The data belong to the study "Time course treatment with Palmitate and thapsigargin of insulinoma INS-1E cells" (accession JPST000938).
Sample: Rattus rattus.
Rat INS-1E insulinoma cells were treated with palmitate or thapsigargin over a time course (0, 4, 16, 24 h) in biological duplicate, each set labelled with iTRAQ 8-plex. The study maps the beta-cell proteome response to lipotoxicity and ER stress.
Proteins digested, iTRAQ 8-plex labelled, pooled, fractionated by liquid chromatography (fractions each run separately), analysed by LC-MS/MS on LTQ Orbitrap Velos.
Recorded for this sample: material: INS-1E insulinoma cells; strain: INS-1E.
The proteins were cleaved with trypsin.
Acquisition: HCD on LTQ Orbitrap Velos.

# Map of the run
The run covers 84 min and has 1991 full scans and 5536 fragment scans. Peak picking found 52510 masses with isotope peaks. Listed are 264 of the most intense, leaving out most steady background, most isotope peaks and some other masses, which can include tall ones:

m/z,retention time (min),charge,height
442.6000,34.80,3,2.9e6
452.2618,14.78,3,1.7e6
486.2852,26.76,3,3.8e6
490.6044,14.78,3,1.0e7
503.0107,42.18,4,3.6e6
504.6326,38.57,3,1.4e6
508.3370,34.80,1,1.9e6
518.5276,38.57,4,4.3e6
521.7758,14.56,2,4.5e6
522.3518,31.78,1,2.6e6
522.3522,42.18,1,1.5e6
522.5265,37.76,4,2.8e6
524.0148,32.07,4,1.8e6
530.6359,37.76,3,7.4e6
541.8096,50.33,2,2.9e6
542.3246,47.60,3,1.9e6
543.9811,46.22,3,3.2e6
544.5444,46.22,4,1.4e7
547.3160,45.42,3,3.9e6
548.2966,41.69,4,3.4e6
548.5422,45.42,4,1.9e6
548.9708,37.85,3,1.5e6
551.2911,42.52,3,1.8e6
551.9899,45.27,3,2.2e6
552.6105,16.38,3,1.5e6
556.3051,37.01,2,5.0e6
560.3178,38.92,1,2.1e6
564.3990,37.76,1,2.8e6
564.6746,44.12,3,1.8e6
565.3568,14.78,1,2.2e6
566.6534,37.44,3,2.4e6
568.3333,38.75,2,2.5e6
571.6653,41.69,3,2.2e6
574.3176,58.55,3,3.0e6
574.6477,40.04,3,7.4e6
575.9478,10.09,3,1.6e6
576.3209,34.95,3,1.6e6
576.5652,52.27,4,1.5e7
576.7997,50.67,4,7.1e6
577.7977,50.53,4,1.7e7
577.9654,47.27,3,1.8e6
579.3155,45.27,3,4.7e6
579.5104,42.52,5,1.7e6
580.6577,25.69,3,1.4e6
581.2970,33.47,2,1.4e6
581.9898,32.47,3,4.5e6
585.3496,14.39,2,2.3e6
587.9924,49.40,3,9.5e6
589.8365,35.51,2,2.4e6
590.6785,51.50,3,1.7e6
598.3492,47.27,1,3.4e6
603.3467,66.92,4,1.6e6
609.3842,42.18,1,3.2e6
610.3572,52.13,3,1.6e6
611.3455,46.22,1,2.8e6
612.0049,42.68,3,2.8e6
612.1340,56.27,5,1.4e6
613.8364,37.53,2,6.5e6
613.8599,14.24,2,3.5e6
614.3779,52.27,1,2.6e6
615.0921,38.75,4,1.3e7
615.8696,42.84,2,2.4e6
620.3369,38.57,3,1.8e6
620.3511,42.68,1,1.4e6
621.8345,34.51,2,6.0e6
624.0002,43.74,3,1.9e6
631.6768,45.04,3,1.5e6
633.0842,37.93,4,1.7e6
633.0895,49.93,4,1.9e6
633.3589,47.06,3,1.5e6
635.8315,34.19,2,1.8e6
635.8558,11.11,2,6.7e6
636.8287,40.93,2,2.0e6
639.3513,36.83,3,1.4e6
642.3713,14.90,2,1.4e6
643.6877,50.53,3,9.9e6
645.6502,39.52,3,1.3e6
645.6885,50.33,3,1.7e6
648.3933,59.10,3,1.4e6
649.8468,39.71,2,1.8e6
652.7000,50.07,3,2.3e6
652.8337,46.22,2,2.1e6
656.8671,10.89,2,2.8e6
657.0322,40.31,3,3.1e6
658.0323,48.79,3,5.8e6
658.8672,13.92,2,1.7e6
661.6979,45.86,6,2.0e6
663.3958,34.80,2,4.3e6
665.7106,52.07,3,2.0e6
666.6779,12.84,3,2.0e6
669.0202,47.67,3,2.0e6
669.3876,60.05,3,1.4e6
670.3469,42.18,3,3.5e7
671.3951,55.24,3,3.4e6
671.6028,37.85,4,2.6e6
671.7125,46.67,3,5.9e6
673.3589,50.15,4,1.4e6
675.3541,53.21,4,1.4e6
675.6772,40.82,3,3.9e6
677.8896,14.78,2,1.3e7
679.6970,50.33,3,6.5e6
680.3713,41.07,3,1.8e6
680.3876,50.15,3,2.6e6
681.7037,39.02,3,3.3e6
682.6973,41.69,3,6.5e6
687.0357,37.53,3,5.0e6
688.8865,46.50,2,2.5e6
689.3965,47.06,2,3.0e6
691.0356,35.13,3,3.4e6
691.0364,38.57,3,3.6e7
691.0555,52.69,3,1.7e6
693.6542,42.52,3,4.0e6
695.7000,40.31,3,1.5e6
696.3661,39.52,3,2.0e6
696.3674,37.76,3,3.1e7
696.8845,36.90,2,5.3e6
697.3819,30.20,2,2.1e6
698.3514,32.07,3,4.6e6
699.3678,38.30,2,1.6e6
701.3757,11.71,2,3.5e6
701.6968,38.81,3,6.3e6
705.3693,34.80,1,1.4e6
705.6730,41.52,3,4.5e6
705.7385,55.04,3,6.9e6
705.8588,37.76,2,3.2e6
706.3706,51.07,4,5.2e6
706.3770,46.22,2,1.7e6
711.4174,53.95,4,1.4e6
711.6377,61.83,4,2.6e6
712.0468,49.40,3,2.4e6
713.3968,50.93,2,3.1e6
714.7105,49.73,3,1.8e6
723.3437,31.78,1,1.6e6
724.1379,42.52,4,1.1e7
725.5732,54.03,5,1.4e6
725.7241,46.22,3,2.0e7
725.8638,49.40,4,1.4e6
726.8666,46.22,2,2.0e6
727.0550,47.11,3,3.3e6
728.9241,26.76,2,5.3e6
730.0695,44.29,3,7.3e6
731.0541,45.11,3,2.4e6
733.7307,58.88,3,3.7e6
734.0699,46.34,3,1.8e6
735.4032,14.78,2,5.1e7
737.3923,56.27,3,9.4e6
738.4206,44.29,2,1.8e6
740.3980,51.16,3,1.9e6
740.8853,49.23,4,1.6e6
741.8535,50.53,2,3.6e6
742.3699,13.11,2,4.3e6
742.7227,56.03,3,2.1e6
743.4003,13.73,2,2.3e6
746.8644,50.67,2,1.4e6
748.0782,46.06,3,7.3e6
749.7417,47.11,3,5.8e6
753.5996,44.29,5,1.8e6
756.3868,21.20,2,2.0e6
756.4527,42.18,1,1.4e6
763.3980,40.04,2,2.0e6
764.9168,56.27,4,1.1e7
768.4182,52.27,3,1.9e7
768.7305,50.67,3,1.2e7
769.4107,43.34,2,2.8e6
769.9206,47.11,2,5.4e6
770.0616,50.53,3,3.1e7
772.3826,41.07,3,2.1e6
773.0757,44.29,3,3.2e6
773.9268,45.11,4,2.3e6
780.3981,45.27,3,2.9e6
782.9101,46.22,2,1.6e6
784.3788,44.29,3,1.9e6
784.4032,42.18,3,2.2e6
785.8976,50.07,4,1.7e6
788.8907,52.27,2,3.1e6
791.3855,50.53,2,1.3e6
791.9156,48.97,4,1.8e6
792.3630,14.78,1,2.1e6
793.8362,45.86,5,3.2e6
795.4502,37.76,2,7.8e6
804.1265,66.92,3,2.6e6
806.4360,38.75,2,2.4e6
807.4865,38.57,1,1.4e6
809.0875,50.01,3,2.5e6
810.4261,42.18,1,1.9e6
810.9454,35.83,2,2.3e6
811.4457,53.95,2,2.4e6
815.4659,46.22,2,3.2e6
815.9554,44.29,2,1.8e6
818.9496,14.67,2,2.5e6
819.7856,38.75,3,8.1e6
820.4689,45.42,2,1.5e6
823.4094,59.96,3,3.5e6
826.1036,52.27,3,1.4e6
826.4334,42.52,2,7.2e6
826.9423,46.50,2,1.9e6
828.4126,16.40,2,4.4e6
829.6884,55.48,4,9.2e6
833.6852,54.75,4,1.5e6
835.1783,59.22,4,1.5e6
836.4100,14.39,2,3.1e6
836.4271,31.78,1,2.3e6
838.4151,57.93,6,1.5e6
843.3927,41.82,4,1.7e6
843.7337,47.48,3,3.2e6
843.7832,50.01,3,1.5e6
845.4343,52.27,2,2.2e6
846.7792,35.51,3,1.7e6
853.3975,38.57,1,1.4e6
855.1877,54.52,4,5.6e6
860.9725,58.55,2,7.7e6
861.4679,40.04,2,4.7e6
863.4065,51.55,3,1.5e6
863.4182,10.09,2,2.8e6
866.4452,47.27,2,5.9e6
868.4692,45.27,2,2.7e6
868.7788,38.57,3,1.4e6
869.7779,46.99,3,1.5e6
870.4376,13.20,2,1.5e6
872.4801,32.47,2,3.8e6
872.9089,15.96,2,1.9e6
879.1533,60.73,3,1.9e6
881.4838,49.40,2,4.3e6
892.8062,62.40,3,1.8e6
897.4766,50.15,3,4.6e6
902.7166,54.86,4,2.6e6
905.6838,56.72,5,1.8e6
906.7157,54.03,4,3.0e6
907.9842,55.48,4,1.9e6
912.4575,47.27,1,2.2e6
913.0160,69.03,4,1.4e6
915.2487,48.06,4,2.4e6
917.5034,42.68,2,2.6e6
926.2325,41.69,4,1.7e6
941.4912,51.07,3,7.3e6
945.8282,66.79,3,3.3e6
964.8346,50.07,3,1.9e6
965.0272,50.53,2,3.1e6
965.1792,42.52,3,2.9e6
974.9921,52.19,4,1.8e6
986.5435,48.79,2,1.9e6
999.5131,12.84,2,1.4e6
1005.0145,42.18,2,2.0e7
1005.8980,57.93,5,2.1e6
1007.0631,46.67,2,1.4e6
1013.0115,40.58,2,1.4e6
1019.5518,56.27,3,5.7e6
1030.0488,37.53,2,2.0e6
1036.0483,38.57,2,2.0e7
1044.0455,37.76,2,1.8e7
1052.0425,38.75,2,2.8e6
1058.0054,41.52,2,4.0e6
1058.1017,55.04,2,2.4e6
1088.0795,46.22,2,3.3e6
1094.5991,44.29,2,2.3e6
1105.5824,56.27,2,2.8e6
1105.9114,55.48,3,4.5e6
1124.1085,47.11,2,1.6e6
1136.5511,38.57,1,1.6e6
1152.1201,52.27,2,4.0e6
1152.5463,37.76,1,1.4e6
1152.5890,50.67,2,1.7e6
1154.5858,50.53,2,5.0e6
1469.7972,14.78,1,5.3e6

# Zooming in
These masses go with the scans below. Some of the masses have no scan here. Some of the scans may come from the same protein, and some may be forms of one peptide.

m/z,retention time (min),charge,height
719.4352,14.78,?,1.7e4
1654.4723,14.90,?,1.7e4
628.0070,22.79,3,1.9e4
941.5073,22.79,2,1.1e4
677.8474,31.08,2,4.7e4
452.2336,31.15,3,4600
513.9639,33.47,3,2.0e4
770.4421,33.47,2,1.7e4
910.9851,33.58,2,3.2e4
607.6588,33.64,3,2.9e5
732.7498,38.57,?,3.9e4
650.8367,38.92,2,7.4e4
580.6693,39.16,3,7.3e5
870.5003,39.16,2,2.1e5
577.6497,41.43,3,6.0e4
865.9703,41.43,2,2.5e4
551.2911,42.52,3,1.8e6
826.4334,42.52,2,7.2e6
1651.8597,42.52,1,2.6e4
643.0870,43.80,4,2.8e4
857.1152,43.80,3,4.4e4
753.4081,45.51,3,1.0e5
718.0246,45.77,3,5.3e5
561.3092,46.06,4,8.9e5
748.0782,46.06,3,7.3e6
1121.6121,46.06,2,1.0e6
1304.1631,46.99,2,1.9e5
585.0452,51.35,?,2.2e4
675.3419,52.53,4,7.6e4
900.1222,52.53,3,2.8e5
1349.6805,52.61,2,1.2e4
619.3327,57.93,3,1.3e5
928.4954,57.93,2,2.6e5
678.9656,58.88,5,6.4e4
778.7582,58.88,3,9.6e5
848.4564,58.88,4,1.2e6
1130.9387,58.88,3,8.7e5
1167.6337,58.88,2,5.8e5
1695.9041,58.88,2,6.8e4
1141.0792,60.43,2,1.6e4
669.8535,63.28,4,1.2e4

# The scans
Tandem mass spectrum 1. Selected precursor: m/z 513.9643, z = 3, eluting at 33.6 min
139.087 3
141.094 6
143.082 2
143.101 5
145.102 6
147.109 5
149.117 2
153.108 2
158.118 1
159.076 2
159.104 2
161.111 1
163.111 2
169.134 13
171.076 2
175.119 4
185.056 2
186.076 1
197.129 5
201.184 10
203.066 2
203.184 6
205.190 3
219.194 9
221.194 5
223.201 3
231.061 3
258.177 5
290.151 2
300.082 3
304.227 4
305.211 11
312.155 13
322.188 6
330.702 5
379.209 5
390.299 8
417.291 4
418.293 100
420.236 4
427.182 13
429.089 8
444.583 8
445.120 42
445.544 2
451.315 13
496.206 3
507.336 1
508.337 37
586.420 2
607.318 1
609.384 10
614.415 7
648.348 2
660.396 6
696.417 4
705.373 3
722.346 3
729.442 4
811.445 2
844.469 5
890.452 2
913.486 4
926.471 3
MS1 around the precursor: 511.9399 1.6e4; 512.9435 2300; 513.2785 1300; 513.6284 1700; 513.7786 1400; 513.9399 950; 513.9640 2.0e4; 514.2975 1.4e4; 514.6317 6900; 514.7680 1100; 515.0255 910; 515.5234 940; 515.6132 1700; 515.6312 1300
Matched peaks: 451.315: y1 +K(+304.21); 508.337: y2 +G; 609.384: y3 +T; 696.417: y4 +S; 811.445: y5 +D; 926.471: y6 +D; 418.293: b1 +(+304.21)-L; 614.415: b3 +PV; 729.442: b4 +D; 844.469: b5 +D; 913.486: b6-H2O; 390.299: a1; 586.420: a3; 159.076: TG internal; 169.134: PV-CO internal; 185.056: DS-H2O internal; 197.129: PV internal; 203.066: DS internal; 231.061: DD internal; 312.155: PVD internal; 427.182: PVDD internal; 305.211: intact tag
Sequence: (+304.21)-LPVDDSTGK(+304.21) (99%)

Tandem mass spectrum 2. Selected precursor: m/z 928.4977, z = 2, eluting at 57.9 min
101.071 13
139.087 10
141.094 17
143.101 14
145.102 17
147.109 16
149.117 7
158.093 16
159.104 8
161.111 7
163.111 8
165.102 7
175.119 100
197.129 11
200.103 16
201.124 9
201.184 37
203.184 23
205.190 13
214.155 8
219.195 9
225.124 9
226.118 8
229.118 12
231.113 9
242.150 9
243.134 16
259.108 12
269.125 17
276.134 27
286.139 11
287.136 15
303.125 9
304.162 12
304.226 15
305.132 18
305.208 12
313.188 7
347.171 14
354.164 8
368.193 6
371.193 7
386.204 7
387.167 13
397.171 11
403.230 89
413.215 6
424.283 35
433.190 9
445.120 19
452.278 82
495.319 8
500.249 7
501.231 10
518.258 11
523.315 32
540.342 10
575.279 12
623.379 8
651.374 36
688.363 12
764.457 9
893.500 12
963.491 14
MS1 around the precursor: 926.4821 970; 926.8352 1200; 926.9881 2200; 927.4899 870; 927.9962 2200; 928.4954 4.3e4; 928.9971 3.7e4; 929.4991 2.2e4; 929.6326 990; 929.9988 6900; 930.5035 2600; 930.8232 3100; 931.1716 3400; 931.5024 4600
Matched peaks: 175.119: y1 +R; 304.162: y2 +E; 403.230: y3 +V; 518.258: y4 +D; 575.279: y5 +G; 688.363: y6 +L; 963.491: y8 +FQ; 452.278: b1 +(+304.21)-F; 523.315: b2 +A; 651.374: b3 +Q; 764.457: b4 +L; 893.500: b5 +E; 158.093: y1-NH3; 287.136: y2-NH3; 386.204: y3-NH3; 500.249: y4-H2O; 501.231: y4-NH3; 424.283: a1; 495.319: a2; 623.379: a3; 200.103: AQ internal; 201.124: VE-CO internal; 214.155: QL-CO internal; 225.124: LE-H2O internal; 229.118: VE internal; 242.150: QL internal; 243.134: LE internal; 276.134: FQ internal; 286.139: LGD internal; 313.188: AQL internal; 371.193: QLE internal; 101.071: Q immonium; 305.208: intact tag
Sequence: (+304.21)-FAQLEFQLGDVER (99%)

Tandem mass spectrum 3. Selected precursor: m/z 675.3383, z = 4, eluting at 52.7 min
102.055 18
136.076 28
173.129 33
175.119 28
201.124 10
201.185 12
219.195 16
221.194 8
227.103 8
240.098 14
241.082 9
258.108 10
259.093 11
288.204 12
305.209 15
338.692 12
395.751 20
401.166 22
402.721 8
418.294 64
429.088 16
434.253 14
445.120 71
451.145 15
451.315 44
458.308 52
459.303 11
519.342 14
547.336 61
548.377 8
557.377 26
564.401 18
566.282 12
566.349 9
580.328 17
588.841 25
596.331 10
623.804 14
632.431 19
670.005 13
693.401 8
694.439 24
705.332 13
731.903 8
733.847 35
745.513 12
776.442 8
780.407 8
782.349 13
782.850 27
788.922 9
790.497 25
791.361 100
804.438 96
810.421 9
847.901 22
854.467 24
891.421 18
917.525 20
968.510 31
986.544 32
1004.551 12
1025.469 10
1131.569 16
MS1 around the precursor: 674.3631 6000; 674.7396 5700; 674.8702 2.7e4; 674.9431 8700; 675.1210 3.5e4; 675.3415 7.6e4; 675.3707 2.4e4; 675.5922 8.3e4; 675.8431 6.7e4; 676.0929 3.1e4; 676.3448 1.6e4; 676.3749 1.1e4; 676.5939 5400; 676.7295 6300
Matched peaks: 175.119: y1 +R; 288.204: y2 +I; 458.308: y4 +GL; 557.377: y5 +V; 694.439: y6 +H; 854.467: y7 +C(+57.02); 968.510: y8 +N; 1131.569: y9 +Y; 566.282: y9^2; 623.804: y10^2 +D; 705.332: y11^2 +Y; 733.847: y12^2 +G; 791.361: y13^2 +N(+0.98); 847.901: y14^2 +I; 891.421: y15^2 +S; 418.294: b1 +(+304.21)-L; 547.336: b2 +E; 804.438: b4 +EQ; 917.525: b5 +L; 1004.551: b6 +S; 782.349: y13-H2O^2; 782.850: y13-NH3^2; 986.544: b6-H2O; 519.342: a2; 776.442: a4; 173.129: LS-CO internal; 201.124: LS internal; 240.098: EQ-H2O internal; 241.082: EE-H2O internal; 258.108: EQ internal; 259.093: EE internal; 451.145: N(+0.98)GYD internal; 102.055: E immonium; 136.076: Y immonium; 305.209: intact tag
Sequence: (+304.21)-LEEQLSIN(+0.98)GYDYNC(+57.02)HVGLIR (90%)

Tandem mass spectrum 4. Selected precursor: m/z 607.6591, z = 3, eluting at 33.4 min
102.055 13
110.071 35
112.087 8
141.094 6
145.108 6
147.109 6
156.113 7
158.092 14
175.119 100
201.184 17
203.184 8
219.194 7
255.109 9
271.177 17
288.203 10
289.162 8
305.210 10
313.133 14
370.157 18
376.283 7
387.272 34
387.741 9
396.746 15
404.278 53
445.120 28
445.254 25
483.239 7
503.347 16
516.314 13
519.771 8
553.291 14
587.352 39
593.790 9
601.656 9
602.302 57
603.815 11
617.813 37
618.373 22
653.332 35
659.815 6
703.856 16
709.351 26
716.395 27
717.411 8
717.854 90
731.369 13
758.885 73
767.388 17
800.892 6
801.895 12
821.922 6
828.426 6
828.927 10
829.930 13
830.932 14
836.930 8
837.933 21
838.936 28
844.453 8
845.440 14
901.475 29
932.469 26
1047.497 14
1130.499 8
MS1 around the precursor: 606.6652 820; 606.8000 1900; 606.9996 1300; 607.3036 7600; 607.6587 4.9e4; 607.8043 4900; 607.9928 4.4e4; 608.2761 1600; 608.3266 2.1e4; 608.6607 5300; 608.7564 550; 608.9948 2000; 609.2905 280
Matched peaks: 175.119: y1 +R; 288.203: y2 +I; 387.272: y3 +V; 516.314: y4 +E; 587.352: y5 +A; 716.395: y6 +E; 845.440: y7 +E; 932.469: y8 +S; 1047.497: y9 +D; 602.302: y10^2 +R; 659.815: y11^2 +D; 709.351: y12^2 +V; 404.278: b1 +(+304.21)-V; 503.347: b2 +V; 618.373: b3 +D; 387.741: b4^2 +R; 445.254: b5^2 +D; 553.291: b7^2 +SE; 617.813: b8^2 +E; 653.332: b9^2 +A; 717.854: b10^2 +E; 767.388: b11^2 +V; 158.092: y1-NH3; 271.177: y2-NH3; 593.790: y10-NH3^2; 376.283: a1; 601.656: prec-H2O^3; 102.055: E immonium; 112.087: R-NH3 immonium; 305.210: intact tag
Sequence: (+304.21)-VVDRDSEEAEVIR (99%)

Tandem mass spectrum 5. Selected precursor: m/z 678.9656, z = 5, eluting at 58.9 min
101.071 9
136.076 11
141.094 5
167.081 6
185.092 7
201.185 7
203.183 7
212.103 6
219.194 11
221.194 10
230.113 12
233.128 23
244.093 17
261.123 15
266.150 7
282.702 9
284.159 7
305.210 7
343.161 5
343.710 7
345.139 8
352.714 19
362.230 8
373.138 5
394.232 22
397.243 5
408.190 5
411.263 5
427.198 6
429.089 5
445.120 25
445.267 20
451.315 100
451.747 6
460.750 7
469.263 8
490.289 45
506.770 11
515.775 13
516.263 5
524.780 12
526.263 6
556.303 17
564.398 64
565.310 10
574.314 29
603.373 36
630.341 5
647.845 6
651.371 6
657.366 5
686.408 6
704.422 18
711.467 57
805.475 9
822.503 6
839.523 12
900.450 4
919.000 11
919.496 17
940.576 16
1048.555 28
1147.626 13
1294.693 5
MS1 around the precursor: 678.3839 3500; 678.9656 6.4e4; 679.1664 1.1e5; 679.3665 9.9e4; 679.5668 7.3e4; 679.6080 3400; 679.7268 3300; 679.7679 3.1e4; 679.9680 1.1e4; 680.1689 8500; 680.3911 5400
Matched peaks: 451.315: y1 +K(+304.21); 564.398: y2 +L; 282.702: y2^2; 711.467: y3 +F; 839.523: y4 +Q; 940.576: y5 +T; 919.000: y13^2; 362.230: b1 +(+304.21)-G; 490.289: b2 +Q; 603.373: b3 +L; 704.422: b4 +T; 805.475: b5 +T; 1048.555: b7 +DQ; 1147.626: b8 +V; 1294.693: b9 +F; 822.503: y4-NH3; 686.408: b4-H2O; 167.081: PS-H2O internal; 185.092: PS internal; 212.103: QT-H2O internal; 230.113: QT internal; 233.128: PY-CO internal; 244.093: DQ internal; 261.123: PY internal; 266.150: PSV-H2O internal; 284.159: PSV internal; 343.161: DQV internal; 345.139: TDQ internal; 373.138: NEE internal; 397.243: PSVL internal; 408.190: FPY internal; 657.366: PYPSVL internal; 101.071: Q immonium; 136.076: Y immonium; 305.210: intact tag; 919.496: y13^2 13C
Sequence: (+304.21)-GQLTTDQVFPYPSVLNEEQTQFLK(+304.21) (99%)

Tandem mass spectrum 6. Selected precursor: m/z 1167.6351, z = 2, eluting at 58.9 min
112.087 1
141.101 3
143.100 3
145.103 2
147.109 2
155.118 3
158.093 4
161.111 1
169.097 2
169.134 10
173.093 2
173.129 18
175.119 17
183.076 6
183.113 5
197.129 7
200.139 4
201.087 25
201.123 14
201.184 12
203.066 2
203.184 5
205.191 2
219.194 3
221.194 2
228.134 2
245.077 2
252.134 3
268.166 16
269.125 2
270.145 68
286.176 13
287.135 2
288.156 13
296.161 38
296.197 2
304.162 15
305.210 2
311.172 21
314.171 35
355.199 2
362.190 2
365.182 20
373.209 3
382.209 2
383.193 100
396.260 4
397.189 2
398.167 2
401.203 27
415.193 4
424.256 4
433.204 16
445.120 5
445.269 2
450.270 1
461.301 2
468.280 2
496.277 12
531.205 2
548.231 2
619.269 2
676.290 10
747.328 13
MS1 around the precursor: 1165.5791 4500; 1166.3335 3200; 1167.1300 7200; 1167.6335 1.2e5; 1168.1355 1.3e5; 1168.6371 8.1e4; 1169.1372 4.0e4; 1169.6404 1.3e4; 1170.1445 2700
Matched peaks: 175.119: y1 +R; 304.162: y2 +E; 433.204: y3 +E; 548.231: y4 +D; 619.269: y5 +A; 676.290: y6 +G; 747.328: y7 +A; 201.087: b2 +(+42.01)-AS; 314.171: b3 +L; 401.203: b4 +S; 158.093: y1-NH3; 287.135: y2-NH3; 415.193: y3-H2O; 531.205: y4-NH3; 183.076: b2-H2O; 296.161: b3-H2O; 383.193: b4-H2O; 496.277: b5-H2O; 173.093: a2; 286.176: a3; 373.209: a4; 141.101: AP-CO internal; 169.097: AP internal; 169.134: PV-CO internal; 173.129: SL-CO internal; 183.113: SL-H2O internal; 197.129: PV internal; 200.139: NI-CO internal; 201.123: SL internal; 228.134: NI internal; 245.077: DE internal; 268.166: APV internal; 270.145: SLS-H2O internal; 288.156: SLS internal; 311.172: PVN internal; 382.209: APVN internal; 424.256: PVNI internal; 112.087: R-NH3 immonium; 305.210: intact tag
Sequence: (+42.01)-ASLSLAPVNIFK(+304.21)AGADEER (99%)

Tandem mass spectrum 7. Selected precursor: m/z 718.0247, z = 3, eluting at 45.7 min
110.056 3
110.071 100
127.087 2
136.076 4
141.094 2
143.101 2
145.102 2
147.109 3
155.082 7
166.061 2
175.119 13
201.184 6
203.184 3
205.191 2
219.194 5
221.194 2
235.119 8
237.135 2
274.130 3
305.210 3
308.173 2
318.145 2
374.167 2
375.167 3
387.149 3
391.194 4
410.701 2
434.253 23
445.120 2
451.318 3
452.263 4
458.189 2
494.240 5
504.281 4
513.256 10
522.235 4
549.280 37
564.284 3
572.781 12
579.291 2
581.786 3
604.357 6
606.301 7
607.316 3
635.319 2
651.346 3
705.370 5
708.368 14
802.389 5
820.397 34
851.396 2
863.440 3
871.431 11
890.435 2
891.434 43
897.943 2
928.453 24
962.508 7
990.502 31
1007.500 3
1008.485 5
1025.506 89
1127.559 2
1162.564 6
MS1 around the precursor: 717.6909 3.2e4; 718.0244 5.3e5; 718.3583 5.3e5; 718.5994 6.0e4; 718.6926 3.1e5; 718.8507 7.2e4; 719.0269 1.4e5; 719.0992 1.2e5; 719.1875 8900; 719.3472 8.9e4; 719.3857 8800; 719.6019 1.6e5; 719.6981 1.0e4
Matched peaks: none
Sequence: unknown

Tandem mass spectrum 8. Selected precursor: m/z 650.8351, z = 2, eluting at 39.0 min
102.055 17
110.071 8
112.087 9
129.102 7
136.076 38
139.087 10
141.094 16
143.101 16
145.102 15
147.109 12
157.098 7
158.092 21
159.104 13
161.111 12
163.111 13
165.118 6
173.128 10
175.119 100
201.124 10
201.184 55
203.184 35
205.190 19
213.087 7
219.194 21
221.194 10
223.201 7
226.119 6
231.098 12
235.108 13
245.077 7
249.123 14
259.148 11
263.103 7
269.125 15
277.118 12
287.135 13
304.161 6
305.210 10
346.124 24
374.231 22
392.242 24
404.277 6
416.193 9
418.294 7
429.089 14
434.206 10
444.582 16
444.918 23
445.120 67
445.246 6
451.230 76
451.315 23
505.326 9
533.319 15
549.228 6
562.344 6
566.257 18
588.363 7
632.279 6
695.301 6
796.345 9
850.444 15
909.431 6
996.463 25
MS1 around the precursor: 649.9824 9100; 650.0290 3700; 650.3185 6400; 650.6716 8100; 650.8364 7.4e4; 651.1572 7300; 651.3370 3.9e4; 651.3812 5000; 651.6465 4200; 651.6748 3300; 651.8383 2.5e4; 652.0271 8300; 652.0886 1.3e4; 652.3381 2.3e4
Matched peaks: 175.119: y1 +R; 304.161: y2 +E; 451.230: y3 +F; 566.257: y4 +D; 695.301: y5 +E; 796.345: y6 +T; 909.431: y7 +L; 392.242: b1 +(+304.21)-S; 505.326: b2 +L; 850.444: b5 +TED; 158.092: y1-NH3; 287.135: y2-NH3; 434.206: y3-NH3; 549.228: y4-NH3; 588.363: b3-H2O; 346.124: TED internal; 102.055: E immonium; 112.087: R-NH3 immonium; 305.210: intact tag
Sequence: (+304.21)-SLTEDFER (99%)

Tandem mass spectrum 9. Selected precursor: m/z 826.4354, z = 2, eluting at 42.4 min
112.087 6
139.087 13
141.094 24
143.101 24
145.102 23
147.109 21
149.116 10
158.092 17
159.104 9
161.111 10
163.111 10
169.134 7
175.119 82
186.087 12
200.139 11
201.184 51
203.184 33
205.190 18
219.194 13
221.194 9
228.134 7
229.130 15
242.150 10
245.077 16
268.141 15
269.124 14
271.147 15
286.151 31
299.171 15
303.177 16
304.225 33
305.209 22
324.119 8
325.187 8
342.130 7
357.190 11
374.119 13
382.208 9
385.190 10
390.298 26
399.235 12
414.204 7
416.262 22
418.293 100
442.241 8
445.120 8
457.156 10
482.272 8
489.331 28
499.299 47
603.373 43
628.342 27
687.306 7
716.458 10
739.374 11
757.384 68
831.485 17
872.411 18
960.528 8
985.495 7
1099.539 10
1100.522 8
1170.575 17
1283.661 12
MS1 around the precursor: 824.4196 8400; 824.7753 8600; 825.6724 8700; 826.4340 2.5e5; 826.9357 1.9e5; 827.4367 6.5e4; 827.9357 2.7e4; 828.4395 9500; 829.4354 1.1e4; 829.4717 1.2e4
Matched peaks: 175.119: y1 +R; 303.177: y2 +Q; 416.262: y3 +L; 418.293: b1 +(+304.21)-L; 489.331: b2 +A; 603.373: b3 +N; 716.458: b4 +I; 831.485: b5 +D; 960.528: b6 +E; 158.092: y1-NH3; 286.151: y2-NH3; 399.235: y3-NH3; 499.299: y4-CH4SO; 628.342: y5-CH4SO; 757.384: y6-CH4SO; 872.411: y7-CH4SO; 985.495: y8-CH4SO; 1099.539: y9-CH4SO; 1170.575: y10-CH4SO; 390.298: a1; 299.171: ANI internal; 374.119: DEE internal; 112.087: R-NH3 immonium; 305.209: intact tag
Sequence: (+304.21)-LANIDEEM(+15.99)LQR (99%)

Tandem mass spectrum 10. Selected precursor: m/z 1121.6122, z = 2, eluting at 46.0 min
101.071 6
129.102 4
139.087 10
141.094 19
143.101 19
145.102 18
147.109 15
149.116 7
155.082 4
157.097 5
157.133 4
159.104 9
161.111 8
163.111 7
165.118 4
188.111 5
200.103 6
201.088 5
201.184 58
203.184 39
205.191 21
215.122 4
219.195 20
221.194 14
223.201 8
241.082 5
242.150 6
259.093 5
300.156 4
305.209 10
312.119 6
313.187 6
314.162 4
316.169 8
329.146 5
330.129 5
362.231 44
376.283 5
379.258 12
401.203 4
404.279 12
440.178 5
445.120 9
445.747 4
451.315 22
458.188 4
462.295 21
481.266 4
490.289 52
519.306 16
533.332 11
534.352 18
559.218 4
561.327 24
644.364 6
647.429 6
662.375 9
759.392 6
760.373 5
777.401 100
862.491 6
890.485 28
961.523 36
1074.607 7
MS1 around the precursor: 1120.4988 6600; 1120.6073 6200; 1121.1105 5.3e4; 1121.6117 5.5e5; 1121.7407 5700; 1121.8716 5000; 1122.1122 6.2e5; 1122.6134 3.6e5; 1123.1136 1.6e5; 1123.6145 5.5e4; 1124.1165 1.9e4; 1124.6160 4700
Matched peaks: 451.315: y1 +K(+304.21); 362.231: b1 +(+304.21)-G; 490.289: b2 +Q; 561.327: b3 +A; 662.375: b4 +T; 777.401: b5 +D; 890.485: b6 +I; 961.523: b7 +A; 1074.607: b8 +I; 534.352: y2-CH4SO; 647.429: y3-CH4SO; 644.364: b4-H2O; 759.392: b5-H2O; 760.373: b5-NH3; 462.295: a2; 533.332: a3; 862.491: a6; 200.103: QA internal; 201.088: AE internal; 241.082: EE-H2O internal; 242.150: IQ internal; 259.093: EE internal; 300.156: DIA internal; 312.119: AEE-H2O internal; 313.187: AIQ internal; 329.146: QAE internal; 330.129: AEE internal; 401.203: ATDI internal; 458.188: QAEE internal; 101.071: Q immonium; 305.209: intact tag
Sequence: (+304.21)-GQATDIAIQAEEIM(+15.99)K(+304.21) (99%)

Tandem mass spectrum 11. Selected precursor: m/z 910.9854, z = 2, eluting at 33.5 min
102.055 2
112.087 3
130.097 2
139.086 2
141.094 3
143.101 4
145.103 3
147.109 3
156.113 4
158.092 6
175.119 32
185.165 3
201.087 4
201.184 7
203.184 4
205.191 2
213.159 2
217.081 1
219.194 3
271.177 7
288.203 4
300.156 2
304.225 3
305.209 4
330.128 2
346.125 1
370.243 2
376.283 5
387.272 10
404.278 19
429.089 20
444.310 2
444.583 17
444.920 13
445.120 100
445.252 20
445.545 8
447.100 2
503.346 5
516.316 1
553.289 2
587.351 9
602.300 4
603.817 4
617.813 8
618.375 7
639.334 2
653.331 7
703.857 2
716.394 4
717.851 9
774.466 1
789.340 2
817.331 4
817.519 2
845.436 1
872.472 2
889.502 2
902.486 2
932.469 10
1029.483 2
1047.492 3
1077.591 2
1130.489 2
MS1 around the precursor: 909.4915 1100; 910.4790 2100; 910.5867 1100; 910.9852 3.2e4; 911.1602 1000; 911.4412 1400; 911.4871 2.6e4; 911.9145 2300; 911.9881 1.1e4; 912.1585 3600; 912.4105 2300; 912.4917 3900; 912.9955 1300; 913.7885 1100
Same neutral mass as scan 4, at another charge and at about the same time. Shared peaks include scan 4's y3, y4, y5, y6, y7, y8, y9 and y10^2.
Matched peaks: 175.119: y1 +R; 288.203: y2 +I; 387.272: y3 +V; 516.316: y4 +E; 587.351: y5 +A; 716.394: y6 +E; 845.436: y7 +E; 932.469: y8 +S; 1047.492: y9 +D; 602.300: y10^2 +R; 404.278: b1 +(+304.21)-V; 503.346: b2 +V; 618.375: b3 +D; 774.466: b4 +R; 889.502: b5 +D; 553.289: b7^2 +SE; 617.813: b8^2 +E; 653.331: b9^2 +A; 717.851: b10^2 +E; 158.092: y1-NH3; 271.177: y2-NH3; 370.243: y3-NH3; 1029.483: y9-H2O; 872.472: b5-NH3; 376.283: a1; 300.156: AEV internal; 330.128: EEA internal; 346.125: SEE internal; 102.055: E immonium; 112.087: R-NH3 immonium; 305.209: intact tag
Sequence: (+304.21)-VVDRDSEEAEVIR (99%)

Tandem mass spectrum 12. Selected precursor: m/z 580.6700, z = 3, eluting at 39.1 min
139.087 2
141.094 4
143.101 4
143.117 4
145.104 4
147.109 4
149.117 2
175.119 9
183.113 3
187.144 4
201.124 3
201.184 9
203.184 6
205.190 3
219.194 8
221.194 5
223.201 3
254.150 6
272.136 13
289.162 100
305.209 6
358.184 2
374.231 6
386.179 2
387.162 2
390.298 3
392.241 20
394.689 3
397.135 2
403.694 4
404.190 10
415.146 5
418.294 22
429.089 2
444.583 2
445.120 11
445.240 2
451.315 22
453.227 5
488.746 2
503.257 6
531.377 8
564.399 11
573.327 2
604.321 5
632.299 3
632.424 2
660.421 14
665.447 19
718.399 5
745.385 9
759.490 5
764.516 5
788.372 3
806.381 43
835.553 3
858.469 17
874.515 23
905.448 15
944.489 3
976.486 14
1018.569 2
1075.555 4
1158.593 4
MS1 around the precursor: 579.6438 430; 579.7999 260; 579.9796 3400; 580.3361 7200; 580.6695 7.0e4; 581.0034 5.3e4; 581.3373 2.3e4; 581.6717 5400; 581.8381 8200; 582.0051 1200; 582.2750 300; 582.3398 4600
Matched peaks: 451.315: y1 +K(+304.21); 564.399: y2 +L; 665.447: y3 +T; 764.516: y4 +V; 835.553: y5 +A; 392.241: b1 +(+304.21)-S; 604.321: b3 +PD; 806.381: b5 +SD; 905.448: b6 +V; 976.486: b7 +A; 1075.555: b8 +V; 788.372: b5-H2O; 1158.593: b9-H2O; 415.146: PDSD internal; 305.209: intact tag
Sequence: (+304.21)-SPDSDVAVTLK(+304.21) (99%)

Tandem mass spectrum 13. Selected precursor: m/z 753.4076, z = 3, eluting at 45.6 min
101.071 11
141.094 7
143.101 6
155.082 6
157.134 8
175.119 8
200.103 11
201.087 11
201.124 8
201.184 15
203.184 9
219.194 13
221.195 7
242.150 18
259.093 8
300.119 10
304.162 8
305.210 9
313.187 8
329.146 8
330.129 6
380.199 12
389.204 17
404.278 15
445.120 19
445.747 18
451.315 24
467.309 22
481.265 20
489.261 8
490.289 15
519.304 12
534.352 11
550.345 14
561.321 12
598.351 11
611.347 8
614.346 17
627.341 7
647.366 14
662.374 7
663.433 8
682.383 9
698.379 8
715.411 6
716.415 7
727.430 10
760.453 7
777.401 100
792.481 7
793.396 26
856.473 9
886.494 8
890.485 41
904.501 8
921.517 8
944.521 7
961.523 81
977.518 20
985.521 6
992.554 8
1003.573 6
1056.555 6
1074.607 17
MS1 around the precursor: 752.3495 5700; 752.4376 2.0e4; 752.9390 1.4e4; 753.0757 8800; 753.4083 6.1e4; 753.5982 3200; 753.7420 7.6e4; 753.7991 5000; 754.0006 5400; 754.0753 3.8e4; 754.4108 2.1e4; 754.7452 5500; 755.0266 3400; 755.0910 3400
Compared with scan 10, the neutral mass is about 15.99 Da heavier. Recurring here: that scan's b2, b3, b4, b5, b6, b7, b8 and y1.
Matched peaks: 451.315: y1 +K(+304.21); 614.346: y2 +M(+31.99); 727.430: y3 +I; 856.473: y4 +E; 985.521: y5 +E; 1056.555: y6 +A; 490.289: b2 +(+304.21)-GQ; 561.321: b3 +A; 662.374: b4 +T; 777.401: b5 +D; 890.485: b6 +I; 961.523: b7 +A; 1074.607: b8 +I; 313.187: AIQ internal; 329.146: QAE internal; 330.129: AEE internal; 101.071: Q immonium; 305.210: intact tag
Sequence: (+304.21)-GQATDIAIQAEEIM(+31.99)K(+304.21) (90%)

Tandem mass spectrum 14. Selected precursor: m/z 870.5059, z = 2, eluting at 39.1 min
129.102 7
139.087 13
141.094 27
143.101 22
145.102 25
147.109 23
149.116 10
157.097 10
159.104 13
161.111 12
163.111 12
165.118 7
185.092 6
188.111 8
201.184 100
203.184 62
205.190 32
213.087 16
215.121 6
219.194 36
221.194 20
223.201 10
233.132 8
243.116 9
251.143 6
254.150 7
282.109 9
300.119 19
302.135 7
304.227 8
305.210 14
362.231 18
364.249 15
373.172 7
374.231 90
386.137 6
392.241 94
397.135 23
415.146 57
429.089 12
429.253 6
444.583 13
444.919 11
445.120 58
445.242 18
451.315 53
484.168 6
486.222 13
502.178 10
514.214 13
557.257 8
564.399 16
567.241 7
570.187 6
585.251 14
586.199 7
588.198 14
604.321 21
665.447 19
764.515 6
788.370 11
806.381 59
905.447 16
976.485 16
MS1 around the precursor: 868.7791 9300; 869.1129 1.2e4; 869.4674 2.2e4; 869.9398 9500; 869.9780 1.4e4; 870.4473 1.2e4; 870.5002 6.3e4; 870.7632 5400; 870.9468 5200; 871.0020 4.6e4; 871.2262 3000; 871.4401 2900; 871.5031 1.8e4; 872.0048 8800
Same neutral mass as scan 12, at another charge and at about the same time. Shared peaks include scan 12's b3, b5, b6, b7, y1, y2, y3 and y4.
Matched peaks: 451.315: y1 +K(+304.21); 564.399: y2 +L; 665.447: y3 +T; 764.515: y4 +V; 392.241: b1 +(+304.21)-S; 604.321: b3 +PD; 806.381: b5 +SD; 905.447: b6 +V; 976.485: b7 +A; 788.370: b5-H2O; 364.249: a1; 282.109: PDS-H2O internal; 300.119: PDS internal; 302.135: SDV internal; 373.172: SDVA internal; 415.146: PDSD internal; 514.214: PDSDV internal; 585.251: PDSDVA internal; 305.210: intact tag
Sequence: (+304.21)-SPDSDVAVTLK(+304.21) (99%)

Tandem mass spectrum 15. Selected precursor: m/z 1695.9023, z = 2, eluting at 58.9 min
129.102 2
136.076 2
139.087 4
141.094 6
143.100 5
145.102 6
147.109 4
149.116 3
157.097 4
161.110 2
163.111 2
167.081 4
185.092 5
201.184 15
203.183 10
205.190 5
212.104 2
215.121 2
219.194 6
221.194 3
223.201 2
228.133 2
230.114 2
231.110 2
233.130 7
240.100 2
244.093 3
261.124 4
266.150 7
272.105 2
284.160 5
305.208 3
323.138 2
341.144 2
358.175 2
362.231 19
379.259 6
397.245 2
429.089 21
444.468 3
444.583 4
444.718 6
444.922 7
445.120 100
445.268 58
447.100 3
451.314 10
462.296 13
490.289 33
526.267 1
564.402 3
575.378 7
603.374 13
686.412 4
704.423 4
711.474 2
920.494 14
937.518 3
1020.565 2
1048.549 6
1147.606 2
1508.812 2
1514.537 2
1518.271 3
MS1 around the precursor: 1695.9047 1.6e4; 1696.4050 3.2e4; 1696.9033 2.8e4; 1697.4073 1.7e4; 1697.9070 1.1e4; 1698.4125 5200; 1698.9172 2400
Same neutral mass as scan 5, in a different charge state and at about the same time. Shared peaks include that scan's b2, b3, b4, b7, b8, y1, y2 and y3.
Matched peaks: 451.314: y1 +K(+304.21); 564.402: y2 +L; 711.474: y3 +F; 362.231: b1 +(+304.21)-G; 490.289: b2 +Q; 603.374: b3 +L; 704.423: b4 +T; 920.494: b6 +TD; 1048.549: b7 +Q; 1147.606: b8 +V; 686.412: b4-H2O; 462.296: a2; 575.378: a3; 1020.565: a7; 266.150: PSV-H2O internal; 284.160: PSV internal; 358.175: PYP internal; 397.245: PSVL internal; 136.076: Y immonium; 305.208: intact tag
Sequence: (+304.21)-GQLTTDQVFPYPSVLNEEQTQFLK(+304.21) (90%)

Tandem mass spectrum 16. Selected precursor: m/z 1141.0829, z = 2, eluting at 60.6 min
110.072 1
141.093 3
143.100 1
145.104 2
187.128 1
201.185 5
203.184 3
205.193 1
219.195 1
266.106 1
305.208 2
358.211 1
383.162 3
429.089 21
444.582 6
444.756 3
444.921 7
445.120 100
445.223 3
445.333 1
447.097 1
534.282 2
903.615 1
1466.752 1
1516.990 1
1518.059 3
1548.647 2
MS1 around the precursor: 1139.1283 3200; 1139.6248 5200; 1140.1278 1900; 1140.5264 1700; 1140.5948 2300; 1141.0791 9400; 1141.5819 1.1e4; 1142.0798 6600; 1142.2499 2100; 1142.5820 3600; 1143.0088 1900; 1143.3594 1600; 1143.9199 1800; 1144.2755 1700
Matched peaks: 445.223: b4
Sequence: (+42.01)-M(+15.99)AALVVPETSEPGSRVGPGRGR (60%)

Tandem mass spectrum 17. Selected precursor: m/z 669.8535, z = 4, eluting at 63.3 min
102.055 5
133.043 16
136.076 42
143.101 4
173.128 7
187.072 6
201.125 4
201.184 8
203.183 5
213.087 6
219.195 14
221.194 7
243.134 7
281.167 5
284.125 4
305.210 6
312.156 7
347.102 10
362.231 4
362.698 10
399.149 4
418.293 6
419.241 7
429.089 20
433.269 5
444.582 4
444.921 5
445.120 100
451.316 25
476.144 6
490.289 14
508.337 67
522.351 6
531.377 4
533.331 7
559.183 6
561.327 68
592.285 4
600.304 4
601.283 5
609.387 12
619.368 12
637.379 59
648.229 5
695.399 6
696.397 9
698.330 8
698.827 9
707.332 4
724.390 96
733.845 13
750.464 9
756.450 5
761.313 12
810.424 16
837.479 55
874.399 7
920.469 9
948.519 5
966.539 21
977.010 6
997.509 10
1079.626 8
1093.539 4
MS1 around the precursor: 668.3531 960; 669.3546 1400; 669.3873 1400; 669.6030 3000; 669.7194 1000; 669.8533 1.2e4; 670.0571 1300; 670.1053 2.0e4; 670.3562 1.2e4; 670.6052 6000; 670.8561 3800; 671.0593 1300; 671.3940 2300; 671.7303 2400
Matched peaks: 451.316: y1 +K(+304.21); 508.337: y2 +G; 637.379: y3 +E; 750.464: y4 +I; 966.539: y6 +ES; 1079.626: y7 +I; 920.469: y14^2; 977.010: y15^2 +I; 362.231: b1 +(+304.21)-G; 433.269: b2 +A; 490.289: b3 +G; 561.327: b4 +A; 724.390: b5 +Y; 837.479: b6 +I; 997.509: b7 +C(+57.02); 619.368: y3-H2O; 948.519: y6-H2O; 533.331: a4; 696.397: a5; 173.128: SI-CO internal; 187.072: GE internal; 201.125: SI internal; 243.134: IE internal; 347.102: C(+57.02)GE internal; 476.144: C(+57.02)GEE internal; 102.055: E immonium; 133.043: C(cam) immonium; 136.076: Y immonium; 305.210: intact tag
Sequence: (+304.21)-GAGAYIC(+57.02)GEETALIESIEGK(+304.21) (99%)

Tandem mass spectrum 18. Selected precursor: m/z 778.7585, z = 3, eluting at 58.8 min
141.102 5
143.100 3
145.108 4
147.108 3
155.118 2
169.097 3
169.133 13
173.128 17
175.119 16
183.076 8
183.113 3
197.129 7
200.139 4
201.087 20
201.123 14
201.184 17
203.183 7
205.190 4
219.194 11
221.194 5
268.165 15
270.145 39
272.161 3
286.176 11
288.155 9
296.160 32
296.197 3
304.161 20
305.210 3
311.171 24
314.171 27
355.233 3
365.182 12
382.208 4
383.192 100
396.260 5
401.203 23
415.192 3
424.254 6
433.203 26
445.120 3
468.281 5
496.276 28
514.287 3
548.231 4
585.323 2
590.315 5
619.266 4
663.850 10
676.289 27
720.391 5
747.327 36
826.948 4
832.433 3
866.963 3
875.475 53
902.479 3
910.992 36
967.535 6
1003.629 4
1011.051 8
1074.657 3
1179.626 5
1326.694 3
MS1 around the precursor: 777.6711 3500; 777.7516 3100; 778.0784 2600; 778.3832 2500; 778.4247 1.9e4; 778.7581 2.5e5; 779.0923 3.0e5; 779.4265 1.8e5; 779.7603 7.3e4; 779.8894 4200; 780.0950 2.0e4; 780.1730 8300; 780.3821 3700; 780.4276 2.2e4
The same neutral mass as scan 6, at another charge and at about the same time. Recurring here: that scan's b4, y1, y2, y3, y4, y5, y6 and y7.
Matched peaks: 175.119: y1 +R; 304.161: y2 +E; 433.203: y3 +E; 548.231: y4 +D; 619.266: y5 +A; 676.289: y6 +G; 747.327: y7 +A; 1179.626: y8 +K(+304.21); 590.315: y8^2; 1326.694: y9 +F; 663.850: y9^2; 720.391: y10^2 +I; 826.948: y12^2 +VN; 875.475: y13^2 +P; 910.992: y14^2 +A; 967.535: y15^2 +L; 1011.051: y16^2 +S; 201.087: b2 +(+42.01)-AS; 314.171: b3 +L; 401.203: b4 +S; 514.287: b5 +L; 585.323: b6 +A; 415.192: y3-H2O; 866.963: y13-NH3^2; 902.479: y14-NH3^2; 183.076: b2-H2O; 296.160: b3-H2O; 383.192: b4-H2O; 496.276: b5-H2O; 286.176: a3; 141.102: AP-CO internal; 169.097: AP internal; 169.133: PV-CO internal; 173.128: SL-CO internal; 183.113: SL-H2O internal; 197.129: PV internal; 201.123: SL internal; 268.165: APV internal; 270.145: SLS-H2O internal; 272.161: SLA internal; 288.155: SLS internal; 311.171: PVN internal; 382.208: APVN internal; 424.254: PVNI internal; 1003.629: PVNIFK(+304.21) internal; 305.210: intact tag
Sequence: (+42.01)-ASLSLAPVNIFK(+304.21)AGADEER (99%)

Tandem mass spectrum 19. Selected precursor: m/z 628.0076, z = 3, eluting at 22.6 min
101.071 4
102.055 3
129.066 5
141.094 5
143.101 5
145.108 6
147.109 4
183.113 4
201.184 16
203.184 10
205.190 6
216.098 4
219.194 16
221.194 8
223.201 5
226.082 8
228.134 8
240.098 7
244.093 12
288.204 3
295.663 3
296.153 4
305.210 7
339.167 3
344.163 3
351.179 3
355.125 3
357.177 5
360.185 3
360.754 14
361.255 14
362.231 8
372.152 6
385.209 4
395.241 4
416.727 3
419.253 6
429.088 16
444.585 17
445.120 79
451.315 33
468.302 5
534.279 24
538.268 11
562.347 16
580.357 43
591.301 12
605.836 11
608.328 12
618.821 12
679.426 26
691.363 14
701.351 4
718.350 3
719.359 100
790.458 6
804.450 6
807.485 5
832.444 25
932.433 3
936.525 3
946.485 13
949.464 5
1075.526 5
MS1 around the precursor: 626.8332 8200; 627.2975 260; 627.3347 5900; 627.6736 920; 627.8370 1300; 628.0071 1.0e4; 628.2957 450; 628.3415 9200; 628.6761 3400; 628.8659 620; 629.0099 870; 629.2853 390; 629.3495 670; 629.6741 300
Matched peaks: 451.315: y1 +K(+304.21); 580.357: y2 +E; 679.426: y3 +V; 807.485: y4 +Q; 936.525: y5 +E; 362.231: b1 +(+304.21)-G; 419.253: b2 +G; 534.279: b3 +D; 591.301: b4 +G; 719.359: b5 +Q; 832.444: b6 +I; 946.485: b7 +N; 1075.526: b8 +E; 562.347: y2-H2O; 790.458: y4-NH3; 395.241: y4-H2O^2; 701.351: b5-H2O; 691.363: a5; 804.450: a6; 216.098: NE-CO internal; 226.082: NE-H2O internal; 228.134: IN internal; 244.093: NE internal; 339.167: INE-H2O internal; 357.177: INE internal; 372.152: NEQ internal; 101.071: Q immonium; 102.055: E immonium; 305.210: intact tag
Sequence: (+304.21)-GGDGQINEQVEK(+304.21) (99%)

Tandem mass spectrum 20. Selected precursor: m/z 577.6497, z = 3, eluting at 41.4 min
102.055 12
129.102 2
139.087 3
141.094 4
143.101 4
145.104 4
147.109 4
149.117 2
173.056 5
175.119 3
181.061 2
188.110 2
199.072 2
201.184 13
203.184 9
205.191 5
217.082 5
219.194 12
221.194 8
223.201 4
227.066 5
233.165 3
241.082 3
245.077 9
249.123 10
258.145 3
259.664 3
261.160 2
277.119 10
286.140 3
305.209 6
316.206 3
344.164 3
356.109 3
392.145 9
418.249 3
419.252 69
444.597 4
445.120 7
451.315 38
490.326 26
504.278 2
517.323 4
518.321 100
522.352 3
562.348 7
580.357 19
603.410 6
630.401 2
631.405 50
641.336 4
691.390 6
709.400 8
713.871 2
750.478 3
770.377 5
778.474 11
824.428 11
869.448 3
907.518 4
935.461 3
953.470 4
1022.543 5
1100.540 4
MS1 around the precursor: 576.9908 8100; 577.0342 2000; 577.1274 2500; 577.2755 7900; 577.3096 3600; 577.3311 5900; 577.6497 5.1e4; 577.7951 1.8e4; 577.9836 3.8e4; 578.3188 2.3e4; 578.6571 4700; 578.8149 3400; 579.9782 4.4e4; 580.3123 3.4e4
Matched peaks: 451.315: y1 +K(+304.21); 580.357: y2 +E; 709.400: y3 +E; 824.428: y4 +D; 953.470: y5 +E; 1100.540: y6 +F; 419.252: b1 +(+304.21)-N; 518.321: b2 +V; 631.405: b3 +I; 778.474: b4 +F; 907.518: b5 +E; 1022.543: b6 +D; 562.348: y2-H2O; 691.390: y3-H2O; 935.461: y5-H2O; 490.326: a2; 603.410: a3; 750.478: a4; 217.082: ED-CO internal; 227.066: ED-H2O internal; 233.165: IF-CO internal; 245.077: ED internal; 249.123: FE-CO internal; 261.160: IF internal; 277.119: FE internal; 392.145: FED internal; 102.055: E immonium; 305.209: intact tag
Sequence: (+304.21)-NVIFEDEEK(+304.21) (99%)

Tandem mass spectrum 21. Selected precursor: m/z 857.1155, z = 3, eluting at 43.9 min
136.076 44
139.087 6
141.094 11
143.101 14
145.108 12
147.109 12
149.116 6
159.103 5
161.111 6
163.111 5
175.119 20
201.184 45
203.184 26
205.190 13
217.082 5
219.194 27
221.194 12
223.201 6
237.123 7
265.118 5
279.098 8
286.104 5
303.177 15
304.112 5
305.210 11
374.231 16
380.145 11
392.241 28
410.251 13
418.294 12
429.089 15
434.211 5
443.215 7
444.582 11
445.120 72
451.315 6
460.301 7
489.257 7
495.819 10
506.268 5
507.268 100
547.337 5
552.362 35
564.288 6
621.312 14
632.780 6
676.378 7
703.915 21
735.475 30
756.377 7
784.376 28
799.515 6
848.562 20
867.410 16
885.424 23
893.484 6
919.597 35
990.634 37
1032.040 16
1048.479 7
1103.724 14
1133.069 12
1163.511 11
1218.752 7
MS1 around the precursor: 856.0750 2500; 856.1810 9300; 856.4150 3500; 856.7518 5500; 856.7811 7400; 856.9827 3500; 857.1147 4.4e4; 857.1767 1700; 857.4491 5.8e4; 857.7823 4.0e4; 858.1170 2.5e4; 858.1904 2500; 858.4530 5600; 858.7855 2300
Matched peaks: 175.119: y1 +R; 303.177: y2 +Q; 735.475: y3 +K(+304.21); 848.562: y4 +I; 919.597: y5 +A; 460.301: y5^2; 990.634: y6 +A; 495.819: y6^2; 1103.724: y7 +L; 552.362: y7^2; 1218.752: y8 +D; 703.915: y10^2 +TS; 893.484: y13^2 +TYD; 1032.040: y16^2 +GGY; 392.241: b1 +(+304.21)-S; 507.268: b2 +D; 564.288: b3 +G; 621.312: b4 +G; 784.376: b5 +Y; 885.424: b6 +T; 1048.479: b7 +Y; 1163.511: b8 +D; 489.257: b2-H2O; 867.410: b6-H2O; 756.377: a5; 217.082: DT internal; 237.123: YT-CO internal; 265.118: YT internal; 279.098: YD internal; 286.104: DTS-H2O internal; 304.112: DTS internal; 380.145: TYD internal; 136.076: Y immonium; 305.210: intact tag
Sequence: (+304.21)-SDGGYTYDTSDLAAIK(+304.21)QR (99%)

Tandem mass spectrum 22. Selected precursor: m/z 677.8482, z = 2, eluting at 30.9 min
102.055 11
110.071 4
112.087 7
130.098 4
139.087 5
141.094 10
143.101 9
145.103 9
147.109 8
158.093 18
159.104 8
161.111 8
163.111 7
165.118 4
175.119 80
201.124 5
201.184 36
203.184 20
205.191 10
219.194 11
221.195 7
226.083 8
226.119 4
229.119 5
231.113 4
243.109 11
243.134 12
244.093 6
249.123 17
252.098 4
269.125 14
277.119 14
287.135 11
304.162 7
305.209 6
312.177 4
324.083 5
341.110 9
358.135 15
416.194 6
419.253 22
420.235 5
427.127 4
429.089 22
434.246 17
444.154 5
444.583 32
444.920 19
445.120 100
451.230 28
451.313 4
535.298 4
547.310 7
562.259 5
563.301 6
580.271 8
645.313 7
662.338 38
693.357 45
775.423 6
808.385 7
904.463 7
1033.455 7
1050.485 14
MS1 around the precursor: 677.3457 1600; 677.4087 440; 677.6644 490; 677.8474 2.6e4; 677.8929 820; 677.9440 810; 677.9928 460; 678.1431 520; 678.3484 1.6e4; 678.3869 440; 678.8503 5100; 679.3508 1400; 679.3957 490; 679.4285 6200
Matched peaks: 175.119: y1 +R; 304.162: y2 +E; 451.230: y3 +F; 580.271: y4 +E; 693.357: y5 +L; 808.385: y6 +D; 419.253: b1 +(+304.21)-N; 547.310: b2 +Q; 662.338: b3 +D; 775.423: b4 +L; 904.463: b5 +E; 158.093: y1-NH3; 287.135: y2-NH3; 562.259: y4-H2O; 645.313: b3-NH3; 102.055: E immonium; 112.087: R-NH3 immonium; 305.209: intact tag
Sequence: (+304.21)-NQDLEFER (99%)

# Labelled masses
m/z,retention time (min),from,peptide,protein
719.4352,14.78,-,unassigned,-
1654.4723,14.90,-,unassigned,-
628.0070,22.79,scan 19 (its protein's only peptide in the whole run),(+304.21)-GGDGQINEQVEK(+304.21),Pex14 (rests on one peptide)
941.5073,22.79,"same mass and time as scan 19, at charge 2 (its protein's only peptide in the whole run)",(+304.21)-GGDGQINEQVEK(+304.21),Pex14 (rests on one peptide)
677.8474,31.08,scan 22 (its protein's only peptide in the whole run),(+304.21)-NQDLEFER,Aco1 (rests on one peptide)
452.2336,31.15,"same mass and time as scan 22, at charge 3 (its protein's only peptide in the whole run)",(+304.21)-NQDLEFER,Aco1 (rests on one peptide)
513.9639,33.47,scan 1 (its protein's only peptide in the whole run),(+304.21)-LPVDDSTGK(+304.21),Slc4a1ap (rests on one peptide)
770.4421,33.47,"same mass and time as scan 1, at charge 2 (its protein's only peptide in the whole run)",(+304.21)-LPVDDSTGK(+304.21),Slc4a1ap (rests on one peptide)
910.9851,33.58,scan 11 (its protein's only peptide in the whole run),(+304.21)-VVDRDSEEAEVIR,Parp1 (rests on one peptide)
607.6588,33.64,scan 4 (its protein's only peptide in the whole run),(+304.21)-VVDRDSEEAEVIR,Parp1 (rests on one peptide)
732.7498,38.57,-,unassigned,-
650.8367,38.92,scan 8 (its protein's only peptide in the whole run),(+304.21)-SLTEDFER,Ccser1 (rests on one peptide)
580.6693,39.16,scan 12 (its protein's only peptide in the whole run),(+304.21)-SPDSDVAVTLK(+304.21),Eif5b (rests on one peptide)
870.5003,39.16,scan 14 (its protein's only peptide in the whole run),(+304.21)-SPDSDVAVTLK(+304.21),Eif5b (rests on one peptide)
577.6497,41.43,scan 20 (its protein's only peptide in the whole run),(+304.21)-NVIFEDEEK(+304.21),Gga1 (rests on one peptide)
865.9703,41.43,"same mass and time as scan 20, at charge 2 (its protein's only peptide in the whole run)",(+304.21)-NVIFEDEEK(+304.21),Gga1 (rests on one peptide)
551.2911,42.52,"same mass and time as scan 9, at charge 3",(+304.21)-LANIDEEM(+15.99)LQR,Rars1
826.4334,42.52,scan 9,(+304.21)-LANIDEEM(+15.99)LQR,Rars1
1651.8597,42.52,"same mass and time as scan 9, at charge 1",(+304.21)-LANIDEEM(+15.99)LQR,Rars1
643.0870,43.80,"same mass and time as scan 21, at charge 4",(+304.21)-SDGGYTYDTSDLAAIK(+304.21)QR,Rars1
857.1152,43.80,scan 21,(+304.21)-SDGGYTYDTSDLAAIK(+304.21)QR,Rars1
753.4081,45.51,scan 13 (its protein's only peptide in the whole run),(+304.21)-GQATDIAIQAEEIM(+31.99)K(+304.21),Clpp (rests on one peptide)
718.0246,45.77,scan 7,unassigned,-
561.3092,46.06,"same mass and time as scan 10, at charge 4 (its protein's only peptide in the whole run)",(+304.21)-GQATDIAIQAEEIM(+15.99)K(+304.21),Clpp (rests on one peptide)
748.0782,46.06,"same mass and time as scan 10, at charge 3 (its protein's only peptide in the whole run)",(+304.21)-GQATDIAIQAEEIM(+15.99)K(+304.21),Clpp (rests on one peptide)
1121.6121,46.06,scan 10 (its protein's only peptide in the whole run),(+304.21)-GQATDIAIQAEEIM(+15.99)K(+304.21),Clpp (rests on one peptide)
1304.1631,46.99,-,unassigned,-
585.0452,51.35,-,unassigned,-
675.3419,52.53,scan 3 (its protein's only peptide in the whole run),(+304.21)-LEEQLSIN(+0.98)GYDYNC(+57.02)HVGLIR,Sart3 (rests on one peptide)
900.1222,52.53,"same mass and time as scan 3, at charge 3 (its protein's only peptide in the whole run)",(+304.21)-LEEQLSIN(+0.98)GYDYNC(+57.02)HVGLIR,Sart3 (rests on one peptide)
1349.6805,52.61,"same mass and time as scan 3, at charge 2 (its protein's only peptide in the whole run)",(+304.21)-LEEQLSIN(+0.98)GYDYNC(+57.02)HVGLIR,Sart3 (rests on one peptide)
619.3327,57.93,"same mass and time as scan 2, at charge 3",(+304.21)-FAQLEFQLGDVER,Pdcd11
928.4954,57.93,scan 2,(+304.21)-FAQLEFQLGDVER,Pdcd11
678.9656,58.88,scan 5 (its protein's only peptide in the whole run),(+304.21)-GQLTTDQVFPYPSVLNEEQTQFLK(+304.21),Acadvl (rests on one peptide)
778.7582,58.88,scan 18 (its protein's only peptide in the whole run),(+42.01)-ASLSLAPVNIFK(+304.21)AGADEER,Cct2 (rests on one peptide)
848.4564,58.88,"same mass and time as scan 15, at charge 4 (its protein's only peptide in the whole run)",(+304.21)-GQLTTDQVFPYPSVLNEEQTQFLK(+304.21),Acadvl (rests on one peptide)
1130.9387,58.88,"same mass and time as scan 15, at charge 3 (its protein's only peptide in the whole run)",(+304.21)-GQLTTDQVFPYPSVLNEEQTQFLK(+304.21),Acadvl (rests on one peptide)
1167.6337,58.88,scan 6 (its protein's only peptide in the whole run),(+42.01)-ASLSLAPVNIFK(+304.21)AGADEER,Cct2 (rests on one peptide)
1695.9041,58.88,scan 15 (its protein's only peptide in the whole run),(+304.21)-GQLTTDQVFPYPSVLNEEQTQFLK(+304.21),Acadvl (rests on one peptide)
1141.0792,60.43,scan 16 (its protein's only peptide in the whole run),(+42.01)-M(+15.99)AALVVPETSEPGSRVGPGRGR (uncertain),"Dph1, if the peptide is right (rests on one peptide)"
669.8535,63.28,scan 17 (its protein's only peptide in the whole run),(+304.21)-GAGAYIC(+57.02)GEETALIESIEGK(+304.21),Ndufv1 (rests on one peptide)

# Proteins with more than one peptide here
- Scans 9 and 21: 2 peptides of Arginine--tRNA ligase, cytoplasmic (Rars1, P40329, Rattus norvegicus). These scans cover residues 378-395 and 547-557 of its 660 residues.